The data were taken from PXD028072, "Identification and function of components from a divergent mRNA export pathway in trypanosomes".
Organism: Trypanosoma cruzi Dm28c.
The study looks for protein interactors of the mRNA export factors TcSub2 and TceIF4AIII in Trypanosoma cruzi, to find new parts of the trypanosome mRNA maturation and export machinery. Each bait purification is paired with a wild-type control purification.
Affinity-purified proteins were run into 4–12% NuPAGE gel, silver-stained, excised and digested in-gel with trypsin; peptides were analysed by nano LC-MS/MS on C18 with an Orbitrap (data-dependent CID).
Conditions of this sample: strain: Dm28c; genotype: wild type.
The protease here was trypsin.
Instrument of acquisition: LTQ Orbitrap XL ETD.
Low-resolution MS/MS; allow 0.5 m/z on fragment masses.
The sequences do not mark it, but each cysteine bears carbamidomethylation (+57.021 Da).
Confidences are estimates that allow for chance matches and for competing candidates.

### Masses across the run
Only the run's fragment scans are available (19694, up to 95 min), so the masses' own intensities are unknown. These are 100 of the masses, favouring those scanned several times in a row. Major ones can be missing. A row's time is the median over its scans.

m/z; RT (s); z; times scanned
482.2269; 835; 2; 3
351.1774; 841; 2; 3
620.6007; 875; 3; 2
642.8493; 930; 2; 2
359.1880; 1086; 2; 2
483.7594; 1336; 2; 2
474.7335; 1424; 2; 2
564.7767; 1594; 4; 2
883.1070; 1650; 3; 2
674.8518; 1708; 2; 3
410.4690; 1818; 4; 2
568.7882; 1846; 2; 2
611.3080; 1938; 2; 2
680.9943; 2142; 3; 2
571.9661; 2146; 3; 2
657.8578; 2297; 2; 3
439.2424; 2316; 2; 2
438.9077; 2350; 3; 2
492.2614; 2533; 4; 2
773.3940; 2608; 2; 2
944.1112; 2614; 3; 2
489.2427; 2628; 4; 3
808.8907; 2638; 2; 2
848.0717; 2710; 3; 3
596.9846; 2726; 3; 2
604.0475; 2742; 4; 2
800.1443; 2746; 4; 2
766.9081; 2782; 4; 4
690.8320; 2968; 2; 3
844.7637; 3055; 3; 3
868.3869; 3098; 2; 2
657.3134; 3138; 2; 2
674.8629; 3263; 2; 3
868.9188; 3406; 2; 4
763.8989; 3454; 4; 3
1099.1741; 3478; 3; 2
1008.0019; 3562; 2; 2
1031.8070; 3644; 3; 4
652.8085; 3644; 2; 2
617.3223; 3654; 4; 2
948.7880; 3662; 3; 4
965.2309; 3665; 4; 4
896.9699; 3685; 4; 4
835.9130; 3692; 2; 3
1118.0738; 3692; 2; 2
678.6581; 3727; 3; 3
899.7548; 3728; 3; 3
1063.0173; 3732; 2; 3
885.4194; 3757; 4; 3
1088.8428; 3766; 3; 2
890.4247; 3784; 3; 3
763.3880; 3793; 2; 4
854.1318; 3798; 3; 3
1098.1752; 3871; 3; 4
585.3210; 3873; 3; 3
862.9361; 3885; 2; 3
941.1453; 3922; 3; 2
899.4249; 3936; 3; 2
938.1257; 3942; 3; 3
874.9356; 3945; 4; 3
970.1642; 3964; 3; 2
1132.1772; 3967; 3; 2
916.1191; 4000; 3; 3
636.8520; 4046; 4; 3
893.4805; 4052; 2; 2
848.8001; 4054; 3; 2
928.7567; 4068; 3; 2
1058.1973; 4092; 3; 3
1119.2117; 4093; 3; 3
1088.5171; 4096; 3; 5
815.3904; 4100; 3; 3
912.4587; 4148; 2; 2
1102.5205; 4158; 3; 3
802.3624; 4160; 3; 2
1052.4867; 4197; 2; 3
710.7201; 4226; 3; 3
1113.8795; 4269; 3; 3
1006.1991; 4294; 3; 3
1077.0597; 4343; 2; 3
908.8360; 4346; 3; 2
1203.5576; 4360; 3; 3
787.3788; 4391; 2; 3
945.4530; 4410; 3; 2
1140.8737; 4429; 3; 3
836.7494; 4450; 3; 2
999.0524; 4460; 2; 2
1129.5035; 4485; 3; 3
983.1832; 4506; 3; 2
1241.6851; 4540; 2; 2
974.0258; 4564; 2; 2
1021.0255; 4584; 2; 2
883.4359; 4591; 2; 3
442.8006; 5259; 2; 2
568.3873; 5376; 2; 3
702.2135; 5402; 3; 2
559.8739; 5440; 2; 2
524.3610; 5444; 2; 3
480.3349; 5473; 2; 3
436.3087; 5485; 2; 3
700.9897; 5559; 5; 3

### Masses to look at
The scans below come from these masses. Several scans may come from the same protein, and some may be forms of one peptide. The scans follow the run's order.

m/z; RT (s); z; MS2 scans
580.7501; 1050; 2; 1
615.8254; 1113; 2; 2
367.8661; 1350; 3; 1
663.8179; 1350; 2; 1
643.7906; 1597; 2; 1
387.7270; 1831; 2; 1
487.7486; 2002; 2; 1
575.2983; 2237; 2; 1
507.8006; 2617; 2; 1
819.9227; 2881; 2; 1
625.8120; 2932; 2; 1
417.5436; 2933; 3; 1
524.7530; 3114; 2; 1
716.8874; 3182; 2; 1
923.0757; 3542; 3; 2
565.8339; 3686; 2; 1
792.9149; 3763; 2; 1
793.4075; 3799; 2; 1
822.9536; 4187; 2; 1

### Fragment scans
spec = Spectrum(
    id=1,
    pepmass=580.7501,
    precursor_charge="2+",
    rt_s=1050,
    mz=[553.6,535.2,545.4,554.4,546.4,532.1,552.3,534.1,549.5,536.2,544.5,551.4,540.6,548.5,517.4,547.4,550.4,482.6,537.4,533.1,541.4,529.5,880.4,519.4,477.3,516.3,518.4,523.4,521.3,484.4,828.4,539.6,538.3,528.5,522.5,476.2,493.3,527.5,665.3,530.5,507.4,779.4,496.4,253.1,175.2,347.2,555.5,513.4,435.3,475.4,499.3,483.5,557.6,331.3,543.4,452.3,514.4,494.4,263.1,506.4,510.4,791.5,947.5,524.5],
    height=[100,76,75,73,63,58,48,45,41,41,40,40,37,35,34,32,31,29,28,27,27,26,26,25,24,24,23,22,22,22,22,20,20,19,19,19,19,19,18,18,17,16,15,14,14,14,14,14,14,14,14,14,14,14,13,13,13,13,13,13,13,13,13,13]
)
Putative peptide: (+27.99)-HDTNTSGSASR (0.30); else HDT(+27.99)NTSGSASR (0.05)
Same sequence; the site is what is uncertain.
Identified fragments (best match): y9 880.4 | y5 477.3 | b8 828.4 | y7 665.3 | y8 779.4 | a2 253.1 | y1 175.2 | b2-H2O 263.1

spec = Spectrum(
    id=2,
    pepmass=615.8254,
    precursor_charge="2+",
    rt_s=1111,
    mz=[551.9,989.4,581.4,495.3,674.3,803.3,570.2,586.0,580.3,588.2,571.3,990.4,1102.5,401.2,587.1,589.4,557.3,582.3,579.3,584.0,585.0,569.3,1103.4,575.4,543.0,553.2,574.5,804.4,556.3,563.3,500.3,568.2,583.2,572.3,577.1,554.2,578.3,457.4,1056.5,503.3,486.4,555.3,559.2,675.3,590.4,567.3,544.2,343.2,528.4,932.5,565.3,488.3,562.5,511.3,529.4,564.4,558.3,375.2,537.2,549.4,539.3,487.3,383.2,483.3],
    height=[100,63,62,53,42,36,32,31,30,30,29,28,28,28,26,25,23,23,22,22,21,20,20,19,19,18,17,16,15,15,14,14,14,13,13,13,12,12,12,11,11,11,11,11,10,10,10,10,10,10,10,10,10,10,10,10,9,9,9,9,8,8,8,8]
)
Putative peptide: KLGEEGNKAER (0.50); else KIGEEGNKAER (0.50)
Leucine and isoleucine cannot be told apart here.
Identified fragments (best match): y10^2 551.9 | y9 989.4 | y9^2 495.3 | y6 674.3 | y7 803.3 | y9 iso1 990.4 | y10 1102.5 | b5 557.3 | y10 iso1 1103.4 | y7 iso1 804.4 | b10 1056.5 | y4 503.3 | y6 iso1 675.3 | y8 932.5 | b5 iso1 558.3 | y3 375.2 | b5-H2O 539.3

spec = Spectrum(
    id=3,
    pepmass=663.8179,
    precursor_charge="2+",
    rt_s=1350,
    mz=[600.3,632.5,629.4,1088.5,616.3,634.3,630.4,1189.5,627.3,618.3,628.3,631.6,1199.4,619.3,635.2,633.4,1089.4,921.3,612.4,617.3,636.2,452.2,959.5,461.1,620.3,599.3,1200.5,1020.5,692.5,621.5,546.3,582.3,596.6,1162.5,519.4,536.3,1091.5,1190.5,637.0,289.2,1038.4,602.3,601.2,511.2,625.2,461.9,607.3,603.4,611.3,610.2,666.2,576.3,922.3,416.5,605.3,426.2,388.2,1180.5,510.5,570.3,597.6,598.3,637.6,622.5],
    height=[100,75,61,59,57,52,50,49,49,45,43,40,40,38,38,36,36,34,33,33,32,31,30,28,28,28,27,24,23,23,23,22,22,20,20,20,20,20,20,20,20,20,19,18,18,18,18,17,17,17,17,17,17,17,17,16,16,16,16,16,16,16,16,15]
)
Putative peptide: unknown

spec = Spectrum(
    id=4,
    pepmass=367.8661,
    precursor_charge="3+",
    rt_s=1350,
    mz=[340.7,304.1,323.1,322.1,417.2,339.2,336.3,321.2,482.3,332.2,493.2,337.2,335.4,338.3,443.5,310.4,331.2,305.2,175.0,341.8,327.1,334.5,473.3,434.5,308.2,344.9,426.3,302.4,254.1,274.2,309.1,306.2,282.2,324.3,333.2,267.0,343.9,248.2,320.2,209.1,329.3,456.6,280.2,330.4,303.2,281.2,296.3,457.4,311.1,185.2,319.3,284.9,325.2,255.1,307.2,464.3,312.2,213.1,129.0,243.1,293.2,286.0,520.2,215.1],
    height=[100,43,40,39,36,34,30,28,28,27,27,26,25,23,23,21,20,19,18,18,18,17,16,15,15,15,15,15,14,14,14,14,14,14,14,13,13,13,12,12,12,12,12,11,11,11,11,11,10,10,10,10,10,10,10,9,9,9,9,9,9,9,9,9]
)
Putative peptide: none found

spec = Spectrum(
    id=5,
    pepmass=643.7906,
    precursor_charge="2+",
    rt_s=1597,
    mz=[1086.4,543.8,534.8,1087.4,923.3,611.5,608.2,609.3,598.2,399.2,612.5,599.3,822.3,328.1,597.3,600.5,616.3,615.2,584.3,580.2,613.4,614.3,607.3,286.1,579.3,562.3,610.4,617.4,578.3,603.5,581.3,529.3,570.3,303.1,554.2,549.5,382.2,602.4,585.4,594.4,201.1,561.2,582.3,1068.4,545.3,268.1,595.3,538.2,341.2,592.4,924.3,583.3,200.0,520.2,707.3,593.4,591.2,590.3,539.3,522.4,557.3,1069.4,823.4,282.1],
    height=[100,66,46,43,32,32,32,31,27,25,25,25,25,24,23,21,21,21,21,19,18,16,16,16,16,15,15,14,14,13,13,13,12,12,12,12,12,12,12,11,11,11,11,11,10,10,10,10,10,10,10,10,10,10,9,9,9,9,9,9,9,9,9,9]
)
Putative peptide: TVYTDETNSEK (0.99)
Identified fragments: y9 1086.4 | y9^2 543.8 | y9-H2O^2 534.8 | y9 iso1 1087.4 | y8 923.3 | y7 822.3 | b5 580.2 | b5-H2O 562.3 | y5 578.3 | b2 201.1 | y5-NH3 561.2 | y9-H2O 1068.4 | y6 707.3 | y9-H2O iso1 1069.4 | y7 iso1 823.4

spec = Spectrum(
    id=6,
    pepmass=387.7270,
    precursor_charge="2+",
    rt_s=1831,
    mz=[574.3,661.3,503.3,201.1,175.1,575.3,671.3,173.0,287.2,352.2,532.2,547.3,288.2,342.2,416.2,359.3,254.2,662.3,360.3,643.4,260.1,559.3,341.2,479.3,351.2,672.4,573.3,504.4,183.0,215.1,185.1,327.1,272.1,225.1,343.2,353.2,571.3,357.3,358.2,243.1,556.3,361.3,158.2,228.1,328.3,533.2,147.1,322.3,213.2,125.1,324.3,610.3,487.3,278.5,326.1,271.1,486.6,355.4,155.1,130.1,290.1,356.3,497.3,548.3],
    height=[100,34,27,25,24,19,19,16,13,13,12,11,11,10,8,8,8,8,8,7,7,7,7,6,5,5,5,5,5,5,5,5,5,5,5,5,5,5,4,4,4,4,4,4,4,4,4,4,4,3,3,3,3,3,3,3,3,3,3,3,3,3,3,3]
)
Putative peptide: LSASQLR (0.99)
Identified fragments: y5 574.3 | y6 661.3 | y4 503.3 | b2 201.1 | y1 175.1 | y5 iso1 575.3 | a2 173.0 | y2 288.2 | y3 416.2 | b4 359.3 | b3-H2O 254.2 | y6 iso1 662.3 | y6-H2O 643.4 | b4-H2O 341.2 | y4 iso1 504.4 | b2-H2O 183.0 | b3 272.1 | y5-H2O 556.3 | b5 487.3

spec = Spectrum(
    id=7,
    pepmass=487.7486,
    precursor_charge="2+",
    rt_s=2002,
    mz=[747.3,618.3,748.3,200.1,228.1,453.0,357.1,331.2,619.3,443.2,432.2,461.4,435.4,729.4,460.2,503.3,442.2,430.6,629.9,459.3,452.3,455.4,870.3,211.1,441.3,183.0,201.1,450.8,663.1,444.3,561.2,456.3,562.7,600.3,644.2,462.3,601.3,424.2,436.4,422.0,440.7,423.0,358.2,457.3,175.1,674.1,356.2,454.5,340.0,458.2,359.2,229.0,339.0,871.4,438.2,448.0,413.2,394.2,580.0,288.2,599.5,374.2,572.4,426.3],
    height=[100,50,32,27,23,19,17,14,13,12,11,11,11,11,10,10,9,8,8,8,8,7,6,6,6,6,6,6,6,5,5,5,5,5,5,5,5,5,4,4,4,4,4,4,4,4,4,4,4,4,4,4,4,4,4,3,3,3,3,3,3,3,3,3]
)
Putative peptide: NLEDATGVR (0.99)
Identified fragments: y7 747.3 | y6 618.3 | y7 iso1 748.3 | a2 200.1 | b2 228.1 | b3 357.1 | y3 331.2 | y6 iso1 619.3 | y4 432.2 | y7-H2O 729.4 | y5 503.3 | y8^2 430.6 | b2-NH3 211.1 | y6-H2O 600.3 | b6 644.2 | b3 iso1 358.2 | y1 175.1 | y7^2 374.2

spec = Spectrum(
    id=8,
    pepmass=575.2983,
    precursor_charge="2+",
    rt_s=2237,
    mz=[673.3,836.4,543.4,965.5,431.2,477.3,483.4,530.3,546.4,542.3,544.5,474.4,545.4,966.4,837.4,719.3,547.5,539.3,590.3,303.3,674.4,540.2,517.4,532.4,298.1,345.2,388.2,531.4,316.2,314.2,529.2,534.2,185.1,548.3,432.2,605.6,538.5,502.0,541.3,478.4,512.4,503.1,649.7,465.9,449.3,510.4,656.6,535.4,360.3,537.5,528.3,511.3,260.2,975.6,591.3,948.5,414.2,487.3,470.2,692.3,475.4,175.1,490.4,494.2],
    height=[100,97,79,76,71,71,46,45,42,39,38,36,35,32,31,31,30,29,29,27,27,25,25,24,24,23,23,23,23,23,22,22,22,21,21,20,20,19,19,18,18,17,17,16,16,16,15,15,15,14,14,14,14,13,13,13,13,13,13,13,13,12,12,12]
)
Putative peptide: AIEYIEQQR (0.99)
Identified fragments: y5 673.3 | y6 836.4 | y7 965.5 | y3 431.2 | b4 477.3 | y7^2 483.4 | y7 iso1 966.4 | y6 iso1 837.4 | b6 719.3 | b5 590.3 | y2 303.3 | y5 iso1 674.4 | b3 314.2 | b2 185.1 | y3 iso1 432.2 | b4 iso1 478.4 | a4 449.3 | b8 975.6 | b5 iso1 591.3 | y7-NH3 948.5 | y3-NH3 414.2 | y1 175.1

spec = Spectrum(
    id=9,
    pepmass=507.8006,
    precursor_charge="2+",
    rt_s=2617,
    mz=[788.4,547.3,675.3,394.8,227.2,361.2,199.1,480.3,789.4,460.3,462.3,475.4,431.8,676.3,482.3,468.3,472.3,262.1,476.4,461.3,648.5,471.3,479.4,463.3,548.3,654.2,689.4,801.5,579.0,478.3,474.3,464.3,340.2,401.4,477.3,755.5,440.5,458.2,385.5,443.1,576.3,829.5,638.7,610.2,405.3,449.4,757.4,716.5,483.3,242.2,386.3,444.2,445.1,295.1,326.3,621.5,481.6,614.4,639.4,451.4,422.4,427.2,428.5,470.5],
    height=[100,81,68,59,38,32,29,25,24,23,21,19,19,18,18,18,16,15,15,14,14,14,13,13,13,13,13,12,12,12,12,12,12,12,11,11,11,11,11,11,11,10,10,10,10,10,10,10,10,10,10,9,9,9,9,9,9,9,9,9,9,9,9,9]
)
Putative peptide: LLLQSVGER (0.99)
Identified fragments: y7 788.4 | y5 547.3 | y6 675.3 | y7^2 394.8 | b2 227.2 | y3 361.2 | a2 199.1 | y7 iso1 789.4 | y4 460.3 | y6 iso1 676.3 | b4 468.3 | y5 iso1 548.3 | b3 340.2

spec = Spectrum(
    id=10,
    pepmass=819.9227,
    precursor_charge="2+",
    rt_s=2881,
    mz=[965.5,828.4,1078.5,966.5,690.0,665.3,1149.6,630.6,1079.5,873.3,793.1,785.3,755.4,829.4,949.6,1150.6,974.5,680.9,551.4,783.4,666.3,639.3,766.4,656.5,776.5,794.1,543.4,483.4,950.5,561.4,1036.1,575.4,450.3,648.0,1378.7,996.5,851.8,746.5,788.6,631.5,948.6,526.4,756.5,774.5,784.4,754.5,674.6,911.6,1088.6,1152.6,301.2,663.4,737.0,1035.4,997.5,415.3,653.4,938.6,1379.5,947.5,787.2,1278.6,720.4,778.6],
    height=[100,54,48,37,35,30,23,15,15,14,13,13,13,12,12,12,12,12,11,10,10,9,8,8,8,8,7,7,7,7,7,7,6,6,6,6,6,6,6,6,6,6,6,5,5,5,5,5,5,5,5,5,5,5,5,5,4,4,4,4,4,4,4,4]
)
Putative peptide: FLTQALHYNTGFAR (0.99)
Identified fragments: y8 965.5 | y7 828.4 | y9 1078.5 | y8 iso1 966.5 | y12^2 690.0 | y6 665.3 | y10 1149.6 | y9 iso1 1079.5 | y7 iso1 829.4 | y10 iso1 1150.6 | b8 974.5 | y12-H2O^2 680.9 | y5 551.4 | a7 783.4 | y6 iso1 666.3 | y11^2 639.3 | b6-H2O 656.5 | b5-H2O 543.4 | y8^2 483.4 | b5 561.4 | y10^2 575.4 | y4 450.3 | y12 1378.7 | y13^2 746.5 | b6 674.6 | b9 1088.6 | y12 iso1 1379.5 | y8-H2O 947.5

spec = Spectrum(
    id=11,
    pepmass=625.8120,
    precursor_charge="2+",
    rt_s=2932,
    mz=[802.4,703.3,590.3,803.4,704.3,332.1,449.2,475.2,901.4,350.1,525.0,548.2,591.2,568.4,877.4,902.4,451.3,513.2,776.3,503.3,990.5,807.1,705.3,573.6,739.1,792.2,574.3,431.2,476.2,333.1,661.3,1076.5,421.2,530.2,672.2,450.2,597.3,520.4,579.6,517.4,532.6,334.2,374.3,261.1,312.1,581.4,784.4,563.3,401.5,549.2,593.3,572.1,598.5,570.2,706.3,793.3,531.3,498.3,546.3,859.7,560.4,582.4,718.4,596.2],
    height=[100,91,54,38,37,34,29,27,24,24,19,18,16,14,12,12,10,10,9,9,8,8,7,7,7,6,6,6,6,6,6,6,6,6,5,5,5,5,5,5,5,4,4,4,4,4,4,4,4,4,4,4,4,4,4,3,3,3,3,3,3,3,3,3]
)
Putative peptide: DSFVVLDYHR (0.99)
Identified fragments: y6 802.4 | y5 703.3 | y4 590.3 | y6 iso1 803.4 | y5 iso1 704.3 | b3-H2O 332.1 | b4 449.2 | y3 475.2 | y7 901.4 | b3 350.1 | y8^2 525.0 | b5 548.2 | y4 iso1 591.2 | y9^2 568.4 | y7 iso1 902.4 | y7^2 451.3 | b7 776.3 | b4-H2O 431.2 | y3 iso1 476.2 | b6 661.3 | b9 1076.5 | a4 421.2 | b5-H2O 530.2 | b4 iso1 450.2 | y2 312.1 | y6-H2O 784.4 | b5 iso1 549.2

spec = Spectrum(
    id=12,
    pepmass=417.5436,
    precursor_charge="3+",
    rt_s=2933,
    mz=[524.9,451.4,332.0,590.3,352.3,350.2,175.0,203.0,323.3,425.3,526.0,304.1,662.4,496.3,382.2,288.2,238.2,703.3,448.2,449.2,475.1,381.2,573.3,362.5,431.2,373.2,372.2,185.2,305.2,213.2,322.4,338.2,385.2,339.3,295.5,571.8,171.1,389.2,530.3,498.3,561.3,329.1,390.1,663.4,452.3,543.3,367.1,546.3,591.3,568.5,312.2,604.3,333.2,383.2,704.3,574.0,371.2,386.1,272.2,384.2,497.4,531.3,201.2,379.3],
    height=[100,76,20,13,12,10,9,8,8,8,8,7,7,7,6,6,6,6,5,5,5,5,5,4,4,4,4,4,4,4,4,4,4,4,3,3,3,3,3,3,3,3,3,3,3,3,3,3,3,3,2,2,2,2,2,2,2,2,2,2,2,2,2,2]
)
The same neutral mass as scan 11, in a different charge state and at about the same time. The peaks in common include that scan's y2, y3, y4, y5, y7^2 and y8^2.
Putative peptide: DSFVVLDYHR (0.99)
Identified fragments: y8^2 524.9 | y7^2 451.4 | b3-H2O 332.0 | y4 590.3 | y5^2 352.3 | b3 or y8^3 350.2 | y1 or a2 175.0 | b2 203.0 | y5 703.3 | y3 475.1 | b4-H2O 431.2 | y4 iso1 591.3 | y2 312.2 | y5 iso1 704.3

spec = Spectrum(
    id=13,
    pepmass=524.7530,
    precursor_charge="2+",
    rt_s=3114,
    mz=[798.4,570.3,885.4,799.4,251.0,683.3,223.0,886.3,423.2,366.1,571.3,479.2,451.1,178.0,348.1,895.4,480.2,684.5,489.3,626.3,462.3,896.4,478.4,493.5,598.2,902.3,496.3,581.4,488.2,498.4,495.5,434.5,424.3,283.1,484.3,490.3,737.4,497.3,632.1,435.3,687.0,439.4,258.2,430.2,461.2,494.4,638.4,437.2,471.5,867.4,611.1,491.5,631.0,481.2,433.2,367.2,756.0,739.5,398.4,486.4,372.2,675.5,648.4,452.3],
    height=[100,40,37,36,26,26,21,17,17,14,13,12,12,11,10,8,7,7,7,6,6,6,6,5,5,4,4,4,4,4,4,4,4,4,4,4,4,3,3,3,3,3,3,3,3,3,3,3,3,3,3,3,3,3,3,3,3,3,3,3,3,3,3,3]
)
Putative peptide: YSDLFFEK (0.99)
Identified fragments: y6 798.4 | y4 570.3 | y7 885.4 | y6 iso1 799.4 | b2 251.0 | y5 683.3 | a2 223.0 | y7 iso1 886.3 | y3 423.2 | b3 366.1 | y4 iso1 571.3 | b4 479.2 | a4 451.1 | b3-H2O 348.1 | y5 iso1 684.5 | b5 626.3 | a5 598.2 | b7 902.3 | y3 iso1 424.3 | y2-H2O 258.2 | b4-H2O 461.2 | y7-H2O 867.4 | b3 iso1 367.2

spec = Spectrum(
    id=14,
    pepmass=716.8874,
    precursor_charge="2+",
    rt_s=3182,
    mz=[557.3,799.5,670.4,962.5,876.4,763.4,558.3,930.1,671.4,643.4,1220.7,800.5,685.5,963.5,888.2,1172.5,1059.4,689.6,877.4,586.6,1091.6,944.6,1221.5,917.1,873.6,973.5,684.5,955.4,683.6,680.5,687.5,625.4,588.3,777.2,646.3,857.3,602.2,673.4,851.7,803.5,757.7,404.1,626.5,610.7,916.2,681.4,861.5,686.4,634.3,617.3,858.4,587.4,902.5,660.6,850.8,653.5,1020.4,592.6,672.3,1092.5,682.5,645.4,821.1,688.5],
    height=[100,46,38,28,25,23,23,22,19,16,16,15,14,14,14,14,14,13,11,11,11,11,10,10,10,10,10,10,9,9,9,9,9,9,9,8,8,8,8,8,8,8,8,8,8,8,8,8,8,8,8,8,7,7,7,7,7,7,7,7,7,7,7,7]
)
Putative peptide: IVEEYELPVSVR (0.99)
Identified fragments: y5 557.3 | y7 799.5 | y6 670.4 | y8 962.5 | b7 876.4 | b6 763.4 | y5 iso1 558.3 | y6 iso1 671.4 | y10 1220.7 | y7 iso1 800.5 | y8 iso1 963.5 | b7 iso1 877.4 | y9 1091.6 | y10 iso1 1221.5 | b8 973.5 | b5 634.3 | b5-NH3 617.3 | y6-NH3 653.5 | y9 iso1 1092.5

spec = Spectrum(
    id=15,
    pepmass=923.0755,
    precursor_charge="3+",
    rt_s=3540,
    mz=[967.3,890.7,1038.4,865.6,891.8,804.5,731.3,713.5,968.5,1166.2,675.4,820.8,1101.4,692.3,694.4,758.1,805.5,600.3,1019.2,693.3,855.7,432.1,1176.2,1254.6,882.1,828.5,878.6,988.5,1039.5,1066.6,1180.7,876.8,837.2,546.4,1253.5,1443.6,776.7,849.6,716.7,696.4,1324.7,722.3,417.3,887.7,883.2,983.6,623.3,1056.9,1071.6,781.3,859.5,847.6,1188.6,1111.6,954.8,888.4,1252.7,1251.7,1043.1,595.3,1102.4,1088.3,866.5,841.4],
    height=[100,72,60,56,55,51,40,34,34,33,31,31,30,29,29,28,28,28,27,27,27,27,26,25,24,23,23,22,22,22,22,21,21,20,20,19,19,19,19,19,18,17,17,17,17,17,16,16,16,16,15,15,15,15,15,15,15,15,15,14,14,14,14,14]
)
Putative peptide: ECQEAIQELDQVASGAAYEEENQR (0.99)
Identified fragments: y7 967.3 | y16^2 890.7 | y8 1038.4 | b16^2 865.6 | y6 804.5 | b6 731.3 | b12-H2O^2 713.5 | y7 iso1 968.5 | y10 1166.2 | y5 675.4 | b15-H2O^2 820.8 | b9 1101.4 | b13^2 758.1 | y6 iso1 805.5 | b5-H2O 600.3 | y18^2 1019.2 | b8 988.5 | y8 iso1 1039.5 | y4 546.4 | y11 1253.5 | b12 1443.6 | y14^2 776.7 | y12 1324.7 | b12^2 722.3 | y3 417.3 | b7 859.5 | y17^2 954.8 | b9 iso1 1102.4 | b7-H2O 841.4

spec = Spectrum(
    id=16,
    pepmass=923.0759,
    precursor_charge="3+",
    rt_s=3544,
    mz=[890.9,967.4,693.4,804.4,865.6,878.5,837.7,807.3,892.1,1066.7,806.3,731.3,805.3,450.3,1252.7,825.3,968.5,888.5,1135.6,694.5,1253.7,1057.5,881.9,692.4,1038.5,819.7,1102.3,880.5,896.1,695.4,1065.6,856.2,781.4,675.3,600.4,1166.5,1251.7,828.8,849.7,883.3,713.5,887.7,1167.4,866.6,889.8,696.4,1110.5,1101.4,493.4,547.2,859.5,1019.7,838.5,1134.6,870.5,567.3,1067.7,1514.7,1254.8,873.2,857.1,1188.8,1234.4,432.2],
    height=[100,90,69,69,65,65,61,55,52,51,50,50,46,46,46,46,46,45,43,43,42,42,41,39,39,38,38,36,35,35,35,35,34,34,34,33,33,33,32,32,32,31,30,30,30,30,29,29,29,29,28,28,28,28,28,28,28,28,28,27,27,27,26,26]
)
Same precursor as scan 15 and at about the same time. Shared peaks include that scan's b9, b16^2, y5, y6, y7, y8, y10 and y16^2.
Putative peptide: ECQEAIQELDQVASGAAYEEENQR (0.90)
Identified fragments: y16^2 890.9 | y7 967.4 | y6 804.4 | b16^2 865.6 | b17-H2O^2 892.1 | b6 731.3 | y7 iso1 968.5 | y8 1038.5 | y5 675.3 | y10 1166.5 | y10 iso1 1167.4 | b9 1101.4 | b4 547.2 | b7 859.5 | b13 1514.7

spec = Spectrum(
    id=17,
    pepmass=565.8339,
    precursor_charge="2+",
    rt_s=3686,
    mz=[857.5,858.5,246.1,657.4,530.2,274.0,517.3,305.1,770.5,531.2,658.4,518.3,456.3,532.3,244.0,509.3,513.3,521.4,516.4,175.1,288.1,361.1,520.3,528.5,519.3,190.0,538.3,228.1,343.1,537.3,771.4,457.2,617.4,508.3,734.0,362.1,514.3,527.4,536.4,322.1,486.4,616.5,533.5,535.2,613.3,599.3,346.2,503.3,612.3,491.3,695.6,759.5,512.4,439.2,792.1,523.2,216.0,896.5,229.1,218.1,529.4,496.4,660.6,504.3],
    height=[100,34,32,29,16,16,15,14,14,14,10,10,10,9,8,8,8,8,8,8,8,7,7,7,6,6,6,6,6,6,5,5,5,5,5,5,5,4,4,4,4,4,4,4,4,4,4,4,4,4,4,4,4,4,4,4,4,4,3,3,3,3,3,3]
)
Putative peptide: CISLLNLVAK (0.90)
Identified fragments: y8 857.5 | y8 iso1 858.5 | a2 246.1 | y6 657.4 | b2 274.0 | y7 770.5 | y6 iso1 658.4 | b4-H2O 456.3 | b3 361.1 | b3-H2O 343.1 | y7 iso1 771.4 | b8-NH3 896.5 | y2 218.1

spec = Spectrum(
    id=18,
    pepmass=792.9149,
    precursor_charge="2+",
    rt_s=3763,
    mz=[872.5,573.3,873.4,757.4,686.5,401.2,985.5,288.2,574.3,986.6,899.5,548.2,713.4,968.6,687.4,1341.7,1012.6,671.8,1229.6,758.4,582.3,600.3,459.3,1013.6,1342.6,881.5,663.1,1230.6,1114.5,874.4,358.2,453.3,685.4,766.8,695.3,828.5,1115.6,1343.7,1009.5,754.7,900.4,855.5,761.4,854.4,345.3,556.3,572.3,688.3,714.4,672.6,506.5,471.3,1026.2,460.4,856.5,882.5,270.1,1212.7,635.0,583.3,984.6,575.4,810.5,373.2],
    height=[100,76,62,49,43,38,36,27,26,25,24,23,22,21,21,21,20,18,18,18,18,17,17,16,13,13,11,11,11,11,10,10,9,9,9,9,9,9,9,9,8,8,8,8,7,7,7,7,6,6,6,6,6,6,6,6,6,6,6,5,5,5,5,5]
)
Putative peptide: EILDEIDALNNGIR (0.99)
Identified fragments: y8 872.5 | y5 573.3 | y8 iso1 873.4 | y7 757.4 | y6 686.5 | y9 985.5 | y2 288.2 | y5 iso1 574.3 | y9 iso1 986.6 | b8 899.5 | b6 713.4 | y9-NH3 968.6 | y6 iso1 687.4 | b9 1012.6 | y12^2 671.8 | y11 1229.6 | y7 iso1 758.4 | b5-H2O 582.3 | b5 600.3 | y4 459.3 | b9 iso1 1013.6 | b8-H2O 881.5 | y11 iso1 1230.6 | y10 1114.5 | b4-H2O 453.3 | a6 685.4 | b6-H2O 695.3 | b7 828.5 | y10 iso1 1115.6 | b8 iso1 900.4 | y8-NH3 855.5 | y3 345.3 | y5-NH3 556.3 | a5 572.3 | b6 iso1 714.4 | b4 471.3 | y4 iso1 460.4 | b8-H2O iso1 882.5 | a9 984.6 | b7-H2O 810.5

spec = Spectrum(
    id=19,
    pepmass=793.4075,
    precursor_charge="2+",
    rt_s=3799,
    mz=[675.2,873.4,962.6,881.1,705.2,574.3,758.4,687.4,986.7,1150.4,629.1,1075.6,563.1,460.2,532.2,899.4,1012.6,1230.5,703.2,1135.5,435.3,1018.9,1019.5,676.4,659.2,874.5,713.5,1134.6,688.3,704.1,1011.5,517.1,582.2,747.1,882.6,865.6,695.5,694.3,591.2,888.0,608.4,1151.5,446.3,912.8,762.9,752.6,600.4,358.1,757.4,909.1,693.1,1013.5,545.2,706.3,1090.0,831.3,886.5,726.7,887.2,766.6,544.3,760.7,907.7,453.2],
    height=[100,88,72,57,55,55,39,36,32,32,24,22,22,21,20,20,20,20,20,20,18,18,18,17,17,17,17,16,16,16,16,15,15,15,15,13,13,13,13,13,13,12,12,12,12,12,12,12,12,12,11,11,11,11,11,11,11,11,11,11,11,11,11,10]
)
Compared with scan 18, the neutral mass is about 0.99 Da heavier. The peaks in common include that scan's b5, b6, b8 and b9.
Putative peptide: EILDEIDALNN(+0.98)GIR (0.95)
Identified fragments: y8 873.4 | y5 574.3 | y7 758.4 | y6 687.4 | y9 986.7 | y4 460.2 | b8 899.4 | b9 1012.6 | y11 1230.5 | y8 iso1 874.5 | b6 713.5 | y6 iso1 688.3 | b5-H2O 582.2 | b5 600.4 | b9 iso1 1013.5 | b4-H2O 453.2

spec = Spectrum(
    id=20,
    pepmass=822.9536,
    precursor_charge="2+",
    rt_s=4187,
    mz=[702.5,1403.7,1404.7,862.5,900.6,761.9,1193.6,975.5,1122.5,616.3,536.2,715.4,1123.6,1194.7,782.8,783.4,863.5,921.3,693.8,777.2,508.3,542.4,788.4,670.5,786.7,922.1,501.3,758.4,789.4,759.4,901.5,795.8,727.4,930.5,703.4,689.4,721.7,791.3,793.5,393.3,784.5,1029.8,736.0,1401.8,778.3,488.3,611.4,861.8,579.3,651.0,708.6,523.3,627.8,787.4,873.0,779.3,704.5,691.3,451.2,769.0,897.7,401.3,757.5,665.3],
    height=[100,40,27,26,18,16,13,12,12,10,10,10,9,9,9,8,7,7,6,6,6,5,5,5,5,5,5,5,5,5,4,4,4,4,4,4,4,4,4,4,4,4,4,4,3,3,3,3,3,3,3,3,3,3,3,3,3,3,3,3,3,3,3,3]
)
Putative peptide: LQPIAFLFVDQEPK (0.99)
Identified fragments: y12^2 702.5 | y12 1403.7 | y12 iso1 1404.7 | y7 862.5 | y10 1193.6 | y8 975.5 | y9 1122.5 | y5 616.3 | y6 715.4 | y9 iso1 1123.6 | y10 iso1 1194.7 | b7 783.4 | y7 iso1 863.5 | y4 501.3 | b8 930.5 | b7 iso1 784.5 | b12 1401.8 | y8^2 488.3 | b5 523.3

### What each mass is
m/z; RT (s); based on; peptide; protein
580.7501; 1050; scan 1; (+27.99)-HDTNTSGSASR (only a guess); Mitochondrial RNA-binding protein 2 (V5AY48), if the peptide is right
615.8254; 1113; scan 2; KLGEEGNKAER (I or L uncertain); Mitochondrial RNA-binding protein 2 (V5AY48)
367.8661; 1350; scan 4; unknown; -
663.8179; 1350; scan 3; unknown; -
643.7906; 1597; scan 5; TVYTDETNSEK; Vacuolar import/degradation Vid27 C-terminal domain-containing protein (A0A2V2UVM4)
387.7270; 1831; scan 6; LSASQLR; Mitochondrial RNA-binding protein 2 (V5AY48)
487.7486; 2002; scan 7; NLEDATGVR; Uncharacterized protein (V5B747)
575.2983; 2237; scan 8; AIEYIEQQR; Uncharacterized protein (V5B747)
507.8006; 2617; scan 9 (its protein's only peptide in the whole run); LLLQSVGER; Myosin heavy chain MYA2 (V5BI08) (rests on one peptide)
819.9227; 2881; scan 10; FLTQALHYNTGFAR; Mitochondrial RNA-binding protein 2 (V5AY48)
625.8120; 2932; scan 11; DSFVVLDYHR; Mitochondrial RNA-binding protein 2 (V5AY48)
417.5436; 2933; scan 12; DSFVVLDYHR; Mitochondrial RNA-binding protein 2 (V5AY48)
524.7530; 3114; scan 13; YSDLFFEK; Uncharacterized protein (V5B747)
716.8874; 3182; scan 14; IVEEYELPVSVR; Vacuolar import/degradation Vid27 C-terminal domain-containing protein (A0A2V2UVM4)
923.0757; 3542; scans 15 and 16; ECQEAIQELDQVASGAAYEEENQR; Uncharacterized protein (V5B747)
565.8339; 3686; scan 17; CISLLNLVAK; Uncharacterized protein (V5B747)
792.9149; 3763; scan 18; EILDEIDALNNGIR; Uncharacterized protein (V5B747)
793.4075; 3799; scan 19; EILDEIDALNN(+0.98)GIR; Uncharacterized protein (V5B747)
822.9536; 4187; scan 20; LQPIAFLFVDQEPK; Vacuolar import/degradation Vid27 C-terminal domain-containing protein (A0A2V2UVM4)

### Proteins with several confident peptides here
- Scans 2, 6, 10, 11 and 12: 4 peptides of Mitochondrial RNA-binding protein 2 (TCDM_14392, V5AY48). These scans cover residues 60-66, 98-107, 111-121 and 209-222 of its 225 residues. Scan 1 may belong here too.
- Scans 5, 14 and 20: 3 peptides of Vacuolar import/degradation Vid27 C-terminal domain-containing protein (C4B63_234g9, A0A2V2UVM4). These scans cover residues 101-114, 270-281 and 412-422 of its 550 residues.
- Scans 7, 8, 13, 15, 16, 17, 18 and 19: 6 peptides of Uncharacterized protein (TCDM_02058, V5B747). These scans cover residues 123-131, 194-207, 359-368, 387-410, 413-421 and 424-431 of its 451 residues.